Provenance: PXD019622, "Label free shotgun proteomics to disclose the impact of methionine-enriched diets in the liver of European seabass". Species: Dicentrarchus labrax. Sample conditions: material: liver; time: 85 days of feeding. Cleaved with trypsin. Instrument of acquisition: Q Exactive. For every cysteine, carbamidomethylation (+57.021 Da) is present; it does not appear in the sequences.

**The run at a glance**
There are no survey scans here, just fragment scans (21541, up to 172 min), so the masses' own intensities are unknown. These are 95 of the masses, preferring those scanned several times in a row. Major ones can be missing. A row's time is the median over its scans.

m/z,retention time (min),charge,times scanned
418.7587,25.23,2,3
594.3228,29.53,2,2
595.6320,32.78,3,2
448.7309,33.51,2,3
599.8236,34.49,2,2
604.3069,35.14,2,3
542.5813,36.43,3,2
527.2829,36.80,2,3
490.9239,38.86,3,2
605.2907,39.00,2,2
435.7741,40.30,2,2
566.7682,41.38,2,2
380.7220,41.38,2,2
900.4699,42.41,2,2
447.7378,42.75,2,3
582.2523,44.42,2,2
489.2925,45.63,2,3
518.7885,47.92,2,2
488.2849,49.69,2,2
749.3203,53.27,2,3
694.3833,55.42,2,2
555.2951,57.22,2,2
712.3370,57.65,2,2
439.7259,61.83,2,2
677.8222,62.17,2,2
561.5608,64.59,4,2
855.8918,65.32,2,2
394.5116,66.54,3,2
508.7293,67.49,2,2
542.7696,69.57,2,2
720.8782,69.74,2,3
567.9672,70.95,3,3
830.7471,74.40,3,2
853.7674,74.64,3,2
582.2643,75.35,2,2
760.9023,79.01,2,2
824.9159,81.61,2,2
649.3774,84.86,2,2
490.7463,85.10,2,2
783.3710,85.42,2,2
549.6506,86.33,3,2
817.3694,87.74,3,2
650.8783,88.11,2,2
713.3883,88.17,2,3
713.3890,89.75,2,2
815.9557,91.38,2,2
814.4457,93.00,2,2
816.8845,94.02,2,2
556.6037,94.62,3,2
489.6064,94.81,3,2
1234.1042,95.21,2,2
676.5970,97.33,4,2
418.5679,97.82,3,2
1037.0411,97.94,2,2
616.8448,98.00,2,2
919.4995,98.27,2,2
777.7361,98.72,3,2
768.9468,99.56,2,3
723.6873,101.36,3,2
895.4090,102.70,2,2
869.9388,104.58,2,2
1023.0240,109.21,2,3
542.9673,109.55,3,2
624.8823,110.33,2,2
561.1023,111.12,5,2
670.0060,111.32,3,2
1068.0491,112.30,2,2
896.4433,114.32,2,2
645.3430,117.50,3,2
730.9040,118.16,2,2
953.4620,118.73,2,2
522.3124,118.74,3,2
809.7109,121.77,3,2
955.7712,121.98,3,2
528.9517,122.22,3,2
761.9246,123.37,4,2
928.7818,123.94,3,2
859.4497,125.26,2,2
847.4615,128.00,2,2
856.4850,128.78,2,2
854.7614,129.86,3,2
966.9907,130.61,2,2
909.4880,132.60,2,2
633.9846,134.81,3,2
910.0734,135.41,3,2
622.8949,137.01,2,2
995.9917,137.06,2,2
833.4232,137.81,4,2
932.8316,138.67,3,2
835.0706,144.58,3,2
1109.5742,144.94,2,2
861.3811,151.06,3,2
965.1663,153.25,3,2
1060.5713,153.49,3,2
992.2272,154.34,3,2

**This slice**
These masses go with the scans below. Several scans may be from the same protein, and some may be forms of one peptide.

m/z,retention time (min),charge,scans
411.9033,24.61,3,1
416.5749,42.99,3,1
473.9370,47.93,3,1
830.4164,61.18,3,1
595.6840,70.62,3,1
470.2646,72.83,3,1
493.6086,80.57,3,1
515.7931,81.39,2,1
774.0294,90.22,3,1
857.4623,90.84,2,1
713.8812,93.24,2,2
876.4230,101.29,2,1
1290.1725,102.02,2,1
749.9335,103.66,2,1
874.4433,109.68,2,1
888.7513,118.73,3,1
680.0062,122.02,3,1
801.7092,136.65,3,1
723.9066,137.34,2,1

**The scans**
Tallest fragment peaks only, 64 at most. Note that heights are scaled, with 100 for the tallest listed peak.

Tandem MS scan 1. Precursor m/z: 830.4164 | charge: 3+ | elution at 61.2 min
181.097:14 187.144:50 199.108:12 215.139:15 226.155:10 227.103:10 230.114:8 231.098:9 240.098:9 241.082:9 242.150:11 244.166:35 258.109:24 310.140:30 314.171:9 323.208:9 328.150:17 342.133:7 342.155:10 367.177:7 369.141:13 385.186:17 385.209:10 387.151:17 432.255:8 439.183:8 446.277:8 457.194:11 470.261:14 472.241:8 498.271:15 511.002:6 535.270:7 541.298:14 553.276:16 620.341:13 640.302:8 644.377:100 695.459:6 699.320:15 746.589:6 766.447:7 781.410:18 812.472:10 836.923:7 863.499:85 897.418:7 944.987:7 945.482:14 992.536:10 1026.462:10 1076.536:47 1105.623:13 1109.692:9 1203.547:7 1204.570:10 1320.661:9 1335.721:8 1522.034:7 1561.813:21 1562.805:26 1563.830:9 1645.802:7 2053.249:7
Marked peaks:
- y2 +PK, 244.166
- y4 +PE, 470.261
- y5 +A, 541.298
- y7 +PK, 766.447
- y8 +P, 863.499
- y8^2, 432.255
- y9 +E, 992.536
- y10 +L, 1105.623
- y12 +TE, 1335.721
- y14 +PE, 1561.813
- y14^2, 781.410
- y17^2 +PTE, 944.987
- b2 +TL, 215.139
- b4 +QE, 472.241
- y2-H2O, 226.155
- y15-H2O^2, 836.923
- a2, 187.144
- int(EPT-H2O), 310.140
- int(PPK), 323.208
- int(EPT), 328.150
- int(QEE-H2O), 369.141
- int(QEE), 387.151
- int(EEPT), 457.194
- int(PPKAPE), 620.341
- int(PETELE), 699.320
- y17^2 M+1, 945.482
- y14 M+1, 1562.805
Proposed peptide: TLQEEPTEPETELEPPKAPEPK 0.99
Source protein: protein disulfide-isomerase (txndc5, A0A8C4GKD9)

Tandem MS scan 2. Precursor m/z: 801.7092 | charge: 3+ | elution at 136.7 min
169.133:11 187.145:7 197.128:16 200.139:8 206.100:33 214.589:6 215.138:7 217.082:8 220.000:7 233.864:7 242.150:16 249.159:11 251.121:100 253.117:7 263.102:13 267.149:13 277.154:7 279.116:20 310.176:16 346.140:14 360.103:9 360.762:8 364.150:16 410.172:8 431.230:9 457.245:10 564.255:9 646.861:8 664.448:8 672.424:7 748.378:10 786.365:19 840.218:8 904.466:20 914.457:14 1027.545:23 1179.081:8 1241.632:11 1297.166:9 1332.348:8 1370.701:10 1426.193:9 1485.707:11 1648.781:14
Marked peaks:
- y2 +YK, 310.176
- y3 +F, 457.245
- y6 +EEA, 786.365
- y7 +K, 914.457
- y8 +I, 1027.545
- y10 +DV, 1241.632
- y12 +DE, 1485.707
- y13 +Y, 1648.781
- b2 +MF, 279.116
- a2, 251.121
- int(TL-CO), 187.145
- int(TL-H2O), 197.128
- int(TL), 215.138
- int(DT), 217.082
- int(LY-CO), 249.159
- int(FD), 263.102
- int(LY), 277.154
- int(FDT-H2O), 346.140
- int(DED), 360.103
- int(FDT), 364.150
- int(FFD), 410.172
Proposed peptide: MFFDTLYDEDVIKEEAFYK 0.99
Source protein: a variant or close relative of Eukaryotic translation initiation factor 4 gamma, 1a (A0A8P4KB37)

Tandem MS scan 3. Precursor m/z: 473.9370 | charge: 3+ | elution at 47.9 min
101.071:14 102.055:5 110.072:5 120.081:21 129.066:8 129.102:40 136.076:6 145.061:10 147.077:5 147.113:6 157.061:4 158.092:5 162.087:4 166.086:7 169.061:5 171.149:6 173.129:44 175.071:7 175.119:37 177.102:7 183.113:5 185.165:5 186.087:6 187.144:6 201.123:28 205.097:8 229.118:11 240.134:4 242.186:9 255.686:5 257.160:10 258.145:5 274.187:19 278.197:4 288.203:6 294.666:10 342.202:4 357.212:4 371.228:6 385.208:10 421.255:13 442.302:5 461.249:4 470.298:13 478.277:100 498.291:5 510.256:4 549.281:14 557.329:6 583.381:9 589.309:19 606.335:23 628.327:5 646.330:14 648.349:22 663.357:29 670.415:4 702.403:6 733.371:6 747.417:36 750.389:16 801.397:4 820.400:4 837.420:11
Marked peaks:
- y1 +R, 175.119
- y2 +V, 274.187
- y3 +F, 421.255
- y4 +G, 478.277
- y5 +Q, 606.335
- y6 +G, 663.357
- y7 +S, 750.389
- y8 +S, 837.420
- b2 +LK, 242.186
- b3 +E, 371.228
- b4 +V, 470.298
- b5 +L, 583.381
- b6 +S, 670.415
- y1-NH3, 158.092
- y2-NH3, 257.160
- y4-NH3, 461.249
- y5-NH3, 589.309
- y6-NH3, 646.330
- y8-NH3, 820.400
- a4, 442.302
- int(SG), 145.061
- int(SS-CO), 147.077
- int(SS-H2O), 157.061
- int(LS-CO), 173.129
- int(SS), 175.071
- int(GF-CO), 177.102
- int(LS-H2O), 183.113
- int(GQ), 186.087
- int(LS), 201.123
- int(GF), 205.097
- int(EV), 229.118
- int(KE-H2O), 240.134
- int(KE), 258.145
- int(EVL), 342.202
- int(KEV), 357.212
- Imm-Q, 101.071
- Imm-E, 102.055
- Imm-F, 120.081
Proposed peptide: LKEVLSSGQGFVR 0.98
Source protein: Metadherin a (A0A8C4HU69)

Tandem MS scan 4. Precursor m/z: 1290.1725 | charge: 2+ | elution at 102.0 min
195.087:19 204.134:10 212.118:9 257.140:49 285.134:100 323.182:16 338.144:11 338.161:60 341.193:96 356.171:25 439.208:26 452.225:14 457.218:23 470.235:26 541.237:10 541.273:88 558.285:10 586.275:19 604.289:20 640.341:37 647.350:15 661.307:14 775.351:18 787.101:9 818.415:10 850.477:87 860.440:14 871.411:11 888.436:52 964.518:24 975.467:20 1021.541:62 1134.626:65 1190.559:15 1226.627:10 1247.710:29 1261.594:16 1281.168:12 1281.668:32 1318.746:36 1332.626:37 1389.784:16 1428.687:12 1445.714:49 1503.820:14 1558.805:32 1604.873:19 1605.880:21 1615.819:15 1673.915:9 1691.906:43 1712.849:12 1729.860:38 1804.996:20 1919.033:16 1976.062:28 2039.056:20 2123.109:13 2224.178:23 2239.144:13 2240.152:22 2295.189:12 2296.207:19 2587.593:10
Marked peaks:
- y2 +GK, 204.134
- y3 +H, 341.193
- y4 +E, 470.235
- y5 +A, 541.273
- y6 +V, 640.341
- y8 +PL, 850.477
- y9 +N, 964.518
- y10 +G, 1021.541
- y11 +L, 1134.626
- y12 +I, 1247.710
- y13 +A, 1318.746
- y14 +A, 1389.784
- y15 +N, 1503.820
- y16 +T, 1604.873
- y17 +S, 1691.906
- y18 +L, 1804.996
- y19 +N, 1919.033
- y20 +G, 1976.062
- y21 +F, 2123.109
- y22 +T, 2224.178
- y23 +A, 2295.189
- b2 +HF, 285.134
- b3 +A, 356.171
- b4 +T, 457.218
- b5 +F, 604.289
- b6 +G, 661.307
- b7 +N, 775.351
- b8 +L, 888.436
- b9 +S, 975.467
- b11 +TN, 1190.559
- b12 +A, 1261.594
- b13 +A, 1332.626
- b14 +I, 1445.714
- b15 +L, 1558.805
- b16 +G, 1615.819
- b17 +N, 1729.860
- b20 +PLV, 2039.056
- b22 +AE, 2239.144
- y3-H2O, 323.182
- y4-H2O, 452.225
- b3-H2O, 338.161
- b4-H2O, 439.208
- b5-H2O, 586.275
- b8-NH3, 871.411
- b14-NH3, 1428.687
- b17-NH3, 1712.849
- a2, 257.140
- a8, 860.440
- prec-H2O^2, 1281.168
- prec-NH3^2, 1281.668
- int(HG), 195.087
- int(AEH), 338.144
- int(PLVAEH), 647.350
- y16 M+1, 1605.880
- b22 M+1, 2240.152
- y23 M+1, 2296.207
Proposed peptide: HFATFGNLSTNAAILGNPLVAEHGK 0.99
Source protein: a variant or close relative of Ba1 globin, like (hbba1, A0A8C4DPK7)

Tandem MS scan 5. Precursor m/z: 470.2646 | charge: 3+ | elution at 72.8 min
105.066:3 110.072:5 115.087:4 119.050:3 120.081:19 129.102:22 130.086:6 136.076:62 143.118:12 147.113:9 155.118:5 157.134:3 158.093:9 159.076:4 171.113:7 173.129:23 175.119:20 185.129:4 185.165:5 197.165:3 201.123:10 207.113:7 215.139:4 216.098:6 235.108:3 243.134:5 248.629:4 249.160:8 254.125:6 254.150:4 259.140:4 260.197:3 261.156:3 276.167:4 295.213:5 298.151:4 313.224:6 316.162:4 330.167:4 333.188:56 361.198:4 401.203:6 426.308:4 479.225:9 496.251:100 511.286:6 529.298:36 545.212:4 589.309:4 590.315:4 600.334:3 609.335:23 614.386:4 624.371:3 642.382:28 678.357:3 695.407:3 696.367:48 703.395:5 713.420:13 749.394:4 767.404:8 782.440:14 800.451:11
Marked peaks:
- y1 +R, 175.119
- y2 +T, 276.167
- y3 +G, 333.188
- y4 +Y, 496.251
- y4^2, 248.629
- y5 +L, 609.335
- y6 +S, 696.367
- y7 +A, 767.404
- b3 +KAI, 313.224
- b5 +TD, 529.298
- b6 +L, 642.382
- b7 +A, 713.420
- b8 +S, 800.451
- y1-NH3, 158.093
- y2-NH3, 259.140
- y3-NH3, 316.162
- y4-NH3, 479.225
- y6-H2O, 678.357
- y7-H2O, 749.394
- b3-H2O, 295.213
- b5-H2O, 511.286
- b6-H2O, 624.371
- b7-H2O, 695.407
- b8-H2O, 782.440
- a6, 614.386
- int(AI-CO), 157.134
- int(AS), 159.076
- int(SL-CO), 173.129
- int(AI), 185.129
- int(SL), 201.123
- int(IT), 215.139
- int(ITD), 330.167
- int(AITD), 401.203
- Imm-Y, 136.076
Proposed peptide: KAITDLASLYGTR 0.99
Source protein: Carboxypeptidase A1 (cpa5, A0A8C4HYF2)

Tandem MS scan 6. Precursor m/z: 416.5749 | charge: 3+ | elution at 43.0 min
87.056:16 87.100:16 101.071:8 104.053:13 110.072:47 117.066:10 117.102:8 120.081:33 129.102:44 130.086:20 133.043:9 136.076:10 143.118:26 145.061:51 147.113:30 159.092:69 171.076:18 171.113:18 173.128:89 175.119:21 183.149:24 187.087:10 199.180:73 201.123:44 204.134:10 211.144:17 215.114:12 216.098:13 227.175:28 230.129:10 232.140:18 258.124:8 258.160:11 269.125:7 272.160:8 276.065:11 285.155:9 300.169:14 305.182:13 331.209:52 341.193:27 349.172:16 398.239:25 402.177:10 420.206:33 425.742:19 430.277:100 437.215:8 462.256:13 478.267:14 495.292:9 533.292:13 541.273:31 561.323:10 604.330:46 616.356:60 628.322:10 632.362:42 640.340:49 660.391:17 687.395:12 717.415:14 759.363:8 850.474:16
Against scan 4, this peptide measures about 1331.63 Da lighter. Shared peaks include that scan's y2, y3, y5, y6 and y8. Shifted by that mass: scan 4's b15 to 227.175 (b2 here), b17 to 398.239 (b4 here).
Marked peaks:
- y1 +K, 147.113
- y2 +G, 204.134
- y3 +H, 341.193
- y5 +AE, 541.273
- y6 +V, 640.340
- y8 +PL, 850.474
- y8^2, 425.742
- b2 +IL, 227.175
- b4 +GN, 398.239
- b5 +P, 495.292
- y1-H2O, 129.102
- y1-NH3, 130.086
- b5-NH3, 478.267
- a2, 199.180
- int(GNP), 269.125
- int(LGN), 285.155
- int(VAEH), 437.215
- Imm-N, 87.056
- Imm-H, 110.072
Proposed peptide: ILGNPLVAEHGK 0.99
Source protein: Ba1 globin, like (hbba1, A0A8C4DPK7)

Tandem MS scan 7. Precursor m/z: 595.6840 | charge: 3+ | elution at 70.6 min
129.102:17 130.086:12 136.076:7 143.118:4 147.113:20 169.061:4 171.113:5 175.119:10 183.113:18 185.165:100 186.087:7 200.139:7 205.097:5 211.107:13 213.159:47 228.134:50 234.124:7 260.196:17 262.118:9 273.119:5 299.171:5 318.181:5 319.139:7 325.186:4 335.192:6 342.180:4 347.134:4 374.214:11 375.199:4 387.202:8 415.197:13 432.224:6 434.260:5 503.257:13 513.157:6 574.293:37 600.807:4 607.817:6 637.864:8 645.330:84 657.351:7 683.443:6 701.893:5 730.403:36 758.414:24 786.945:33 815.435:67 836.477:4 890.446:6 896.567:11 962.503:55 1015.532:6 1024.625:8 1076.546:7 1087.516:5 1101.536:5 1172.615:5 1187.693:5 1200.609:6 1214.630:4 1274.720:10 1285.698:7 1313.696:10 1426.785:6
Marked peaks:
- y1 +K, 147.113
- y2 +L, 260.196
- y6, 683.443
- y8 +GR, 896.567
- y9 +Q, 1024.625
- y10 +Y, 1187.693
- y11 +S, 1274.720
- y11^2, 637.864
- y12^2 +Q, 701.893
- y13^2 +G, 730.403
- y14^2 +I, 786.945
- y15^2 +V, 836.477
- b2 +IV, 213.159
- b13, 1426.785
- y1-H2O, 129.102
- y1-NH3, 130.086
- a2, 185.165
- int(GQS), 273.119
- int(IGQ), 299.171
- int(PLN), 325.186
- Imm-Y, 136.076
Proposed peptide: IVIGQSYQGRPLNVLK 0.99
Source protein: Carboxypeptidase A1 (cpa5, A0A8C4HYF2)

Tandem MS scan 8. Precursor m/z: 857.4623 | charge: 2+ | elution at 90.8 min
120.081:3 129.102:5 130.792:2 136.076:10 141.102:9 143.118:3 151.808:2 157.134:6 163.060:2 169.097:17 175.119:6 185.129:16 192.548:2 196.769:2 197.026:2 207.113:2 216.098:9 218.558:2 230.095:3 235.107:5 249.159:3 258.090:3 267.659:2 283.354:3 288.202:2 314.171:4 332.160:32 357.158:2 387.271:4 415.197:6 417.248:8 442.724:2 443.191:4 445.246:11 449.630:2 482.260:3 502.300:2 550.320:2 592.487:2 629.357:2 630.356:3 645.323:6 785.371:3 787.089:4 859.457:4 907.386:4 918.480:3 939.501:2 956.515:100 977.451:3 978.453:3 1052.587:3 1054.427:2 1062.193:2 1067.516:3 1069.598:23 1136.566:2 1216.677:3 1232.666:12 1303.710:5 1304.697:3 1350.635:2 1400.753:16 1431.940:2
Marked peaks:
- y1 +R, 175.119
- y2 +L, 288.202
- y3 +V, 387.271
- y4 +D, 502.300
- y5 +Q, 630.356
- y7 +TQ, 859.457
- y9 +LP, 1069.598
- y10 +Y, 1232.666
- y11 +A, 1303.710
- y12 +P, 1400.753
- b2 +IA, 185.129
- b3 +E, 314.171
- b5 +PA, 482.260
- b6 +Y, 645.323
- b9 +LPT, 956.515
- a2, 157.134
- int(PA-CO), 141.102
- int(PA), 169.097
- int(AY-CO), 207.113
- int(AY), 235.107
- int(PAY), 332.160
- int(PAYL), 445.246
- Imm-Y, 136.076
Proposed peptide: IAEPAYLPTQQDVLR 0.99
Source protein: Guanine nucleotide-binding protein subunit alpha (A0A8P4G1A9)

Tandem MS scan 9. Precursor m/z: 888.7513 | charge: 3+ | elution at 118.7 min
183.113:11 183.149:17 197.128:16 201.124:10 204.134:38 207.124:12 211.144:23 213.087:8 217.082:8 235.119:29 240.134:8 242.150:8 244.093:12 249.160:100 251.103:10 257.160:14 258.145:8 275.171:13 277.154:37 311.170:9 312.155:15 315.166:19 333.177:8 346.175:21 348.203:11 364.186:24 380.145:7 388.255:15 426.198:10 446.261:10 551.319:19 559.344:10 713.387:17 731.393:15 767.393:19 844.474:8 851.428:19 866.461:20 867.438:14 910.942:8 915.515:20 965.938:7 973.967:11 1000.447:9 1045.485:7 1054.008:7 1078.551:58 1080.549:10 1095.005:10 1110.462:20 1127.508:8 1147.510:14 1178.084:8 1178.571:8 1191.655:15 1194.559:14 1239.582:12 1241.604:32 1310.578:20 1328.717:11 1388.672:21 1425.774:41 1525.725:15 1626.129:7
Marked peaks: nothing assigned
Proposed peptide: unknown

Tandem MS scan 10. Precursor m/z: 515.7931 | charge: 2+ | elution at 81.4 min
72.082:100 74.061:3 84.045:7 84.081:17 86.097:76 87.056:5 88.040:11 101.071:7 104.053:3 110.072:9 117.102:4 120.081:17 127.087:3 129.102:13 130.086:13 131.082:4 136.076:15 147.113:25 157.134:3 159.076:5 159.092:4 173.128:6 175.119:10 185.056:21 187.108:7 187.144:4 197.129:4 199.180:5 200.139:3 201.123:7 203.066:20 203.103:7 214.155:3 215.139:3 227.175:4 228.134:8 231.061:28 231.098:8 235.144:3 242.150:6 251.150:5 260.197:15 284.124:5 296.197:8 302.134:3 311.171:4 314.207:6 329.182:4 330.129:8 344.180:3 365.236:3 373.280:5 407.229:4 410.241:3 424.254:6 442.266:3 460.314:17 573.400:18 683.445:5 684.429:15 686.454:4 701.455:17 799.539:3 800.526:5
Marked peaks:
- y1 +K, 147.113
- y2 +I, 260.197
- y3 +L, 373.280
- y4 +S, 460.314
- y5 +L, 573.400
- y6 +Q, 701.455
- y7 +V, 800.526
- b2 +DD, 231.061
- b3 +V, 330.129
- y1-H2O, 129.102
- y1-NH3, 130.086
- y6-H2O, 683.445
- y6-NH3, 684.429
- a1, 88.040
- a2, 203.066
- a3, 302.134
- int(LS-CO), 173.128
- int(LI-CO), 199.180
- int(VQ-CO), 200.139
- int(LS), 201.123
- int(QL-CO), 214.155
- int(LI), 227.175
- int(VQ), 228.134
- int(QL), 242.150
- int(LSL-H2O), 296.197
- int(QLS-H2O), 311.171
- int(LSL), 314.207
- int(QLS), 329.182
- int(QLSL), 442.266
- Imm-V, 72.082
- Imm-Q-NH3, 84.045
- Imm-K-NH3, 84.081
- Imm-L/I, 86.097
- Imm-Q, 101.071
Proposed peptide: DDVQLSLIK 0.99
Source protein: Carboxypeptidase A1 (cpa5, A0A8C4HYF2)

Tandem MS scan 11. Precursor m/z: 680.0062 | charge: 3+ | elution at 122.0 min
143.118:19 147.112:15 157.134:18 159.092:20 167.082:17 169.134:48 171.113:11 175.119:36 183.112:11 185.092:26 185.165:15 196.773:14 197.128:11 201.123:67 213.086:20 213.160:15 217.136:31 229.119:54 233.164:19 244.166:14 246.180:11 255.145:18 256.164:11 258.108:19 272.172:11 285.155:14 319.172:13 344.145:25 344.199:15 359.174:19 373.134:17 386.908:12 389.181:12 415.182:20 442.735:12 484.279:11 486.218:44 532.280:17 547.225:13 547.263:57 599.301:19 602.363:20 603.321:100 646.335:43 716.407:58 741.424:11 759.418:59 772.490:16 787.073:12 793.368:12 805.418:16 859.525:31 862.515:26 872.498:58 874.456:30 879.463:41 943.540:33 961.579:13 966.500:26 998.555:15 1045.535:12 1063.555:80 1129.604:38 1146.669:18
Marked peaks:
- y1 +R, 175.119
- y3 +GS, 319.172
- y6 +GNL, 603.321
- y7 +L, 716.407
- y8 +Y, 879.463
- y9 +S, 966.500
- y10 +P, 1063.555
- y10^2, 532.280
- b3 +LMN, 359.174
- y10-H2O, 1045.535
- a2, 217.136
- int(LGN), 285.155
Proposed peptide: LMNVGPDFTPSYLGNLGSR 0.90
Source protein: Eukaryotic translation initiation factor 4 gamma, 1a (A0A8P4KB37)
Probably mixed in: DIDAAILVGSMPR (2+, m/z 679.36): b2 229.119, y2 272.172, b3 344.145, b4 415.182, b5 486.218, y5 547.263, b6 599.301, y6 646.335, y7 759.418, y8 872.498, y9 943.540, y11 1129.604

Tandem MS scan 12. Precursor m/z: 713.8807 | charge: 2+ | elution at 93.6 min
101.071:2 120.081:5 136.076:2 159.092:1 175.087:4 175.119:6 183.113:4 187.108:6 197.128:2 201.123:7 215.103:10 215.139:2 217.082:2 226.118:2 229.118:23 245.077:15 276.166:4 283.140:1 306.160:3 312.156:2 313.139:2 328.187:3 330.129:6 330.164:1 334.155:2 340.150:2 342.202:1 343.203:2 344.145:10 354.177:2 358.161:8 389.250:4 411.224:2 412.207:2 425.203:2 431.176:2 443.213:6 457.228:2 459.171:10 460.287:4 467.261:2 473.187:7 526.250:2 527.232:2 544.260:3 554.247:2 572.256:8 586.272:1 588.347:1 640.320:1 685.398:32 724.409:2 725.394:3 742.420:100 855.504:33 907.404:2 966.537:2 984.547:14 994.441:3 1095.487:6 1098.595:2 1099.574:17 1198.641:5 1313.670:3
Marked peaks:
- y1 +R, 175.119
- y2 +T, 276.166
- y3 +L, 389.250
- y4 +A, 460.287
- y5 +Q, 588.347
- y6 +P, 685.398
- y6^2, 343.203
- y7 +G, 742.420
- y8 +I, 855.504
- y9 +E, 984.547
- y10 +N[+0.9840], 1099.574
- y11 +V, 1198.641
- y12 +D, 1313.670
- b2 +ID, 229.118
- b3 +V, 328.187
- b4 +N[+0.9840], 443.213
- b5 +E, 572.256
- y7-H2O, 724.409
- y7-NH3, 725.394
- y9-H2O, 966.537
- b4-H2O, 425.203
- b5-H2O, 554.247
- a2, 201.123
- a5, 544.260
- int(DV-CO), 187.108
- int(LT-H2O), 197.128
- int(DV), 215.103
- int(LT), 215.139
- int(N[+0.9840]E-CO), 217.082
- int(PQ), 226.118
- int(N[+0.9840]E), 245.077
- int(GPQ), 283.140
- int(DVN[+0.9840]), 330.129
- int(N[+0.9840]EI-H2O), 340.150
- int(VN[+0.9840]E), 344.145
- int(GPQA), 354.177
- int(N[+0.9840]EI), 358.161
- int(VN[+0.9840]EI), 457.228
- int(DVN[+0.9840]E), 459.171
- Imm-Q, 101.071
Proposed peptide: IDVN[+0.9840]EIGPQALTR 0.99
Source protein: Ba1 globin, like (hbba1, A0A8C4DPK7)

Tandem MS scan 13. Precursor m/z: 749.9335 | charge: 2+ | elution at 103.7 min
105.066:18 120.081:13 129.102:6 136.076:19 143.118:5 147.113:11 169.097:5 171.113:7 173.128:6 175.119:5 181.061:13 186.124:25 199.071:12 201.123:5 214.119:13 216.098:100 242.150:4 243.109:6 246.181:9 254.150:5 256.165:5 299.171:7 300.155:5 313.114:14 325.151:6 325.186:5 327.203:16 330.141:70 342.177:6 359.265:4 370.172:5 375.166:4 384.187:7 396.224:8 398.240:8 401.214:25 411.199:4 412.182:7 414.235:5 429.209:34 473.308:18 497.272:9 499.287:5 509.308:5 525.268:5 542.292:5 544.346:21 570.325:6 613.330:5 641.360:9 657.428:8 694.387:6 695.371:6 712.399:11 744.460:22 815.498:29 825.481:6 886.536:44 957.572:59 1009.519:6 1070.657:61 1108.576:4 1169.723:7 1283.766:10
Marked peaks:
- y1 +K, 147.113
- y2 +V, 246.181
- y3 +I, 359.265
- y4 +N, 473.308
- y5 +A, 544.346
- y6 +I, 657.428
- y7 +S, 744.460
- y8 +A, 815.498
- y9 +A, 886.536
- y10 +A, 957.572
- y11 +L, 1070.657
- y12 +V, 1169.723
- y13 +N, 1283.766
- b2 +SQ, 216.098
- b3 +N, 330.141
- b4 +V, 429.209
- b5 +L, 542.292
- b6 +A, 613.330
- y1-H2O, 129.102
- b2-NH3, 199.071
- b3-NH3, 313.114
- b4-H2O, 411.199
- b4-NH3, 412.182
- b5-NH3, 525.268
- a4, 401.214
- int(SI-CO), 173.128
- int(NV-CO), 186.124
- int(SI), 201.123
- int(NV), 214.119
- int(QN), 243.109
- int(LAA), 256.165
- int(IAN), 299.171
- int(NVL), 327.203
- int(QNV), 342.177
- int(NVLA), 398.240
Proposed peptide: SQNVLAAASIANIVK 0.99
Source protein: T-complex protein 1 subunit alpha (tcp1, A0A8P4G7X0)

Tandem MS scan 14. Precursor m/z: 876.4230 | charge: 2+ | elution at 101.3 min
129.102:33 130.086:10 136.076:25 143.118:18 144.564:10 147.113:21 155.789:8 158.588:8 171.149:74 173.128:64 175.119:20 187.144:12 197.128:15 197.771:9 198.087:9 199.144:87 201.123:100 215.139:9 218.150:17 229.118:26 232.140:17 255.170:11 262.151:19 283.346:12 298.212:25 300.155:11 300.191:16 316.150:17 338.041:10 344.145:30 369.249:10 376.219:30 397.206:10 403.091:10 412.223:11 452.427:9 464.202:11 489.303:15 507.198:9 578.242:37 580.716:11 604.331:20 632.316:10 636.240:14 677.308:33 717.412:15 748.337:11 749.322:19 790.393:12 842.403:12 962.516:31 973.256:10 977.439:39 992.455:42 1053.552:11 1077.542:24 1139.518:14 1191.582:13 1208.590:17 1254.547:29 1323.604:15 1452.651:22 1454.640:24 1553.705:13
Marked peaks: nothing assigned
Proposed peptide: no reliable match

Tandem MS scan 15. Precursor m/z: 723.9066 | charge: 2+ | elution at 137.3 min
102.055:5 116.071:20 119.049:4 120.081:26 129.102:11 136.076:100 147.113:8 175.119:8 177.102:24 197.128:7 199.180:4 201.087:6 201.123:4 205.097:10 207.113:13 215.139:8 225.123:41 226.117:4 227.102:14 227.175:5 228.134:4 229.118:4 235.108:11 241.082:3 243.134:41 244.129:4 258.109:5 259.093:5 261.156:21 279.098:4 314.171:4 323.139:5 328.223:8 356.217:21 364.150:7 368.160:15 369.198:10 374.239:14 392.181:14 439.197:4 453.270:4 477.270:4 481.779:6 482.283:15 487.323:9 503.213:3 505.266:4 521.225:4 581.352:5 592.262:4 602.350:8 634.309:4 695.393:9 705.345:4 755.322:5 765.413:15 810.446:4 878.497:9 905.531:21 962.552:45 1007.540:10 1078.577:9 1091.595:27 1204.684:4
Marked peaks:
- y1 +R, 175.119
- y3 +GH, 369.198
- y4 +L, 482.283
- y5 +V, 581.352
- y6 +N, 695.393
- y8 +PL, 905.531
- y8^2, 453.270
- y9 +G, 962.552
- y9^2, 481.779
- y10 +E, 1091.595
- y11 +L, 1204.684
- b2 +[+42.0106]-SL, 243.134
- b3 +L, 356.217
- b2-H2O, 225.123
- a1, 102.055
- a2, 215.139
- a3, 328.223
Proposed peptide: [+42.0106]-SLLEGPLNVLGHR 0.99
Source protein: T-complex protein 1 subunit alpha (tcp1, A0A8P4G7X0)

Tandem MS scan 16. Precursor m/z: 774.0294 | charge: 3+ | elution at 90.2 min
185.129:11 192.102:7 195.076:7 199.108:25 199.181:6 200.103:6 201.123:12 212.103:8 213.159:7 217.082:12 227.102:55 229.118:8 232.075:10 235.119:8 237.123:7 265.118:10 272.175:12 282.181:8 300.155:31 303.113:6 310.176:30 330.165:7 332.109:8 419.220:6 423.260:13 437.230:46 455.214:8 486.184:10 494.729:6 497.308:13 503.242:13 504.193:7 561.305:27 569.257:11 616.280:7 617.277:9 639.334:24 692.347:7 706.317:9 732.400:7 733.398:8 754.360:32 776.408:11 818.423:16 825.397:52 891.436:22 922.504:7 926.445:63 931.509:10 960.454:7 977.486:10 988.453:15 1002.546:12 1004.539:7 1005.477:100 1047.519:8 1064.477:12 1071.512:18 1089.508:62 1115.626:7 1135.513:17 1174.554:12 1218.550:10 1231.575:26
Marked peaks:
- y2 +YK, 310.176
- y3 +I, 423.260
- y5 +SE, 639.334
- y6 +D, 754.360
- y7 +A, 825.397
- y8 +T, 926.445
- y9 +Y, 1089.508
- y10 +E, 1218.550
- b3 +WIH, 437.230
- b6 +PEI, 776.408
- b7 +D, 891.436
- b8 +N, 1005.477
- b8^2, 503.242
- b10 +PE, 1231.575
- y8-NH3^2, 455.214
- y12-H2O^2, 706.317
- b3-H2O, 419.220
- b8-NH3, 988.453
- b8-NH3^2, 494.729
- a2, 272.175
- a8, 977.486
- int(PE-CO), 199.108
- int(ID-CO), 201.123
- int(NP), 212.103
- int(SE), 217.082
- int(PE), 227.102
- int(ID), 229.118
- int(HP), 235.119
- int(YT-CO), 237.123
- int(YT), 265.118
- int(SEI), 330.165
- int(DSE), 332.109
- int(PEIDN), 569.257
Proposed peptide: WIHPEIDNPEYTADSEIYK 0.99
Source protein: Calreticulin (A0A8P4GRU2)

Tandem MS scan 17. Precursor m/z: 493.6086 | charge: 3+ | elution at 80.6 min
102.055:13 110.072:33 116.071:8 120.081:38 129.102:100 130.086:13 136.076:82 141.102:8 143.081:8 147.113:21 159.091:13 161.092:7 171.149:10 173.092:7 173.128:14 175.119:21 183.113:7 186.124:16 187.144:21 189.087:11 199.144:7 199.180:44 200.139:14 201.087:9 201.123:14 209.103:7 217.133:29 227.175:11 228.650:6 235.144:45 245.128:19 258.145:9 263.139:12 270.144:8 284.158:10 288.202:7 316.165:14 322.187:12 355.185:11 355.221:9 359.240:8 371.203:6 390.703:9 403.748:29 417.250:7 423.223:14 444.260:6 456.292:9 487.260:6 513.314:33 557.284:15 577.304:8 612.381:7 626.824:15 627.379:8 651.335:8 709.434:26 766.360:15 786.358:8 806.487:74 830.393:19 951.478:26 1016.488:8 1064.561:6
Marked peaks:
- y1 +K, 147.113
- y3 +FE, 423.223
- y5 +LD, 651.335
- y6 +D, 766.360
- y8 +GK, 951.478
- y9 +I, 1064.561
- y11^2 +ST, 626.824
- b2 +LL, 227.175
- y1-H2O, 129.102
- y1-NH3, 130.086
- y2-H2O, 258.145
- a2, 199.180
- Imm-E, 102.055
- Imm-F, 120.081
Proposed peptide: LLSTIGKDLDFEK 0.99
Source protein: Eukaryotic translation initiation factor 4 gamma, 1a (A0A8P4KB37)

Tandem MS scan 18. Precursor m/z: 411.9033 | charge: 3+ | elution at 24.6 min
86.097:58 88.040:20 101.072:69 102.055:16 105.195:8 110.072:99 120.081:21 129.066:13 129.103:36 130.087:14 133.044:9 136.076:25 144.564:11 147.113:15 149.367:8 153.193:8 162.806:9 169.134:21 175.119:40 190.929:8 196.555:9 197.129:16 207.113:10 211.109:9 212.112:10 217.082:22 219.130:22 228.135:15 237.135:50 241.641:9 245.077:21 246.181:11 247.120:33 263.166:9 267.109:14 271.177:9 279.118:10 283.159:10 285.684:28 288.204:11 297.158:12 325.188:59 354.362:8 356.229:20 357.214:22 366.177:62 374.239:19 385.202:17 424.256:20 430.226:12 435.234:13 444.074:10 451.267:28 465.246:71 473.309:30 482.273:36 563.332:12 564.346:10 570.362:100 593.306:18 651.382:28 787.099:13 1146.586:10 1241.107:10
Marked peaks:
- y1 +K, 147.113
- y2 +V, 246.181
- y3 +Q, 374.239
- y4 +V, 473.309
- y5 +P, 570.362
- y5^2, 285.684
- b2 +VH, 237.135
- b3 +E, 366.177
- b4 +V, 465.246
- b5 +Q, 593.306
- b5^2, 297.158
- y1-H2O, 129.103
- y1-NH3, 130.087
- y3-H2O, 356.229
- y3-NH3, 357.214
- int(PVQ), 325.188
- int(PVQV), 424.256
- Imm-Q, 101.072
- Imm-E, 102.055
- Imm-H, 110.072
Proposed peptide: VHEVQAPVQVK 0.99
Source protein: Metadherin a (A0A8C4HU69)

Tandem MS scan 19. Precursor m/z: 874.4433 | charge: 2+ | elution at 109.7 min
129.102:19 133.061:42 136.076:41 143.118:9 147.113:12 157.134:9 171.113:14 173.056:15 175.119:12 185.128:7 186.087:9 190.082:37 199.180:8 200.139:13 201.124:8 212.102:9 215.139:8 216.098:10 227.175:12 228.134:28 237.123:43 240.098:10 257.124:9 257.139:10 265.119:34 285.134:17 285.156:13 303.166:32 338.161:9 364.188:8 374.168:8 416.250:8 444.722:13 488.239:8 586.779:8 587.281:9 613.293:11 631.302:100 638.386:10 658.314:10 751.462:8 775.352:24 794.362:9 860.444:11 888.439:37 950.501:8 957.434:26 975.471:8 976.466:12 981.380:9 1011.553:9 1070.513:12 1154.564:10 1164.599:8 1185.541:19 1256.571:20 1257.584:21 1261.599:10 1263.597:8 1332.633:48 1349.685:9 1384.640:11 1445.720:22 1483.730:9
Against scan 4, the neutral mass is about 831.46 Da lighter. The peaks in common include that scan's b2, b7, b8, b9, b12, b13 and b14. Shifted by that mass: scan 4's y9 to 133.061 (y1 here), y10 to 190.082 (y2 here), y11 to 303.166 (y3 here), y12 to 416.250 (y4 here), y17 to 860.444 (y9 here).
Marked peaks:
- y1 +N, 133.061
- y2 +G, 190.082
- y3 +L, 303.166
- y4 +I, 416.250
- y9, 860.444
- b2 +HF, 285.134
- b7, 775.352
- b8 +L, 888.439
- b8^2, 444.722
- b9 +S, 975.471
- b9^2, 488.239
- b12 +TNA, 1261.599
- b12^2, 631.302
- b13 +A, 1332.633
- b14 +I, 1445.720
- y2-NH3, 173.056
- y3-H2O, 285.156
- b3-H2O, 338.161
- b11-H2O^2, 586.779
- a2, 257.139
- int(LG-CO), 143.118
- int(AI-CO), 157.134
- int(LG), 171.113
- int(AI), 185.128
- int(NA), 186.087
- int(IL-CO), 199.180
- int(NL-CO), 200.139
- int(LS), 201.124
- int(TN), 216.098
- int(IL), 227.175
- int(NL), 228.134
- int(NAA), 257.124
- int(STNA), 374.168
- b11-H2O^2 M+1, 587.281
Proposed peptide: HFATFGNLSTNAAILGN 0.99
Source protein: a variant or close relative of Ba1 globin, like (hbba1, A0A8C4DPK7)

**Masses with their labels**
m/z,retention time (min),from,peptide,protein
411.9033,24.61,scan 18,VHEVQAPVQVK,Metadherin a (A0A8C4HU69)
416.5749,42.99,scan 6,ILGNPLVAEHGK,hbba1
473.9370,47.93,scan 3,LKEVLSSGQGFVR,Metadherin a (A0A8C4HU69)
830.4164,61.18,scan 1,TLQEEPTEPETELEPPKAPEPK,txndc5
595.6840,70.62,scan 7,IVIGQSYQGRPLNVLK,cpa5
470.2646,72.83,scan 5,KAITDLASLYGTR,cpa5
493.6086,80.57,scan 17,LLSTIGKDLDFEK,"Eukaryotic translation initiation factor 4 gamma, 1a (A0A8P4KB37)"
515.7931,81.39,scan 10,DDVQLSLIK,cpa5
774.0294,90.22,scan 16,WIHPEIDNPEYTADSEIYK,Calreticulin (A0A8P4GRU2)
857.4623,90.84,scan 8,IAEPAYLPTQQDVLR,Guanine nucleotide-binding protein subunit alpha (A0A8P4G1A9)
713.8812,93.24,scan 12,IDVN[+0.9840]EIGPQALTR,hbba1
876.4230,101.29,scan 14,not assigned,-
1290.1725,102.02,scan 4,HFATFGNLSTNAAILGNPLVAEHGK,a variant or close relative of hbba1
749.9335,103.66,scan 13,SQNVLAAASIANIVK,tcp1
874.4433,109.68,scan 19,HFATFGNLSTNAAILGN,a variant or close relative of hbba1
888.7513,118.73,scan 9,not assigned,-
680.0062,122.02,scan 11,LMNVGPDFTPSYLGNLGSR,"Eukaryotic translation initiation factor 4 gamma, 1a (A0A8P4KB37)"
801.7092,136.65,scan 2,MFFDTLYDEDVIKEEAFYK,"a variant or close relative of Eukaryotic translation initiation factor 4 gamma, 1a (A0A8P4KB37)"
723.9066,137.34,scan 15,[+42.0106]-SLLEGPLNVLGHR,tcp1

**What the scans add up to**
- Scans 2, 11 and 17: 3 peptides of Eukaryotic translation initiation factor 4 gamma, 1a (A0A8P4KB37) or of its close relatives.
- Scans 3 and 18: 2 peptides of Metadherin a (A0A8C4HU69). These scans cover residues 20-32 and 150-160 of its 811 residues.
- Scans 4, 6, 12 and 19: 4 peptides of Ba1 globin, like (hbba1, A0A8C4DPK7) or of its close relatives.
- Scans 5, 7 and 10: 3 peptides of Carboxypeptidase A1 (cpa5, A0A8C4HYF2). These scans cover residues 33-41, 149-164 and 338-350 of its 422 residues.
- Scans 13 and 15: 2 peptides of T-complex protein 1 subunit alpha (tcp1, A0A8P4G7X0). These scans cover residues 2-14 and 22-36 of its 558 residues.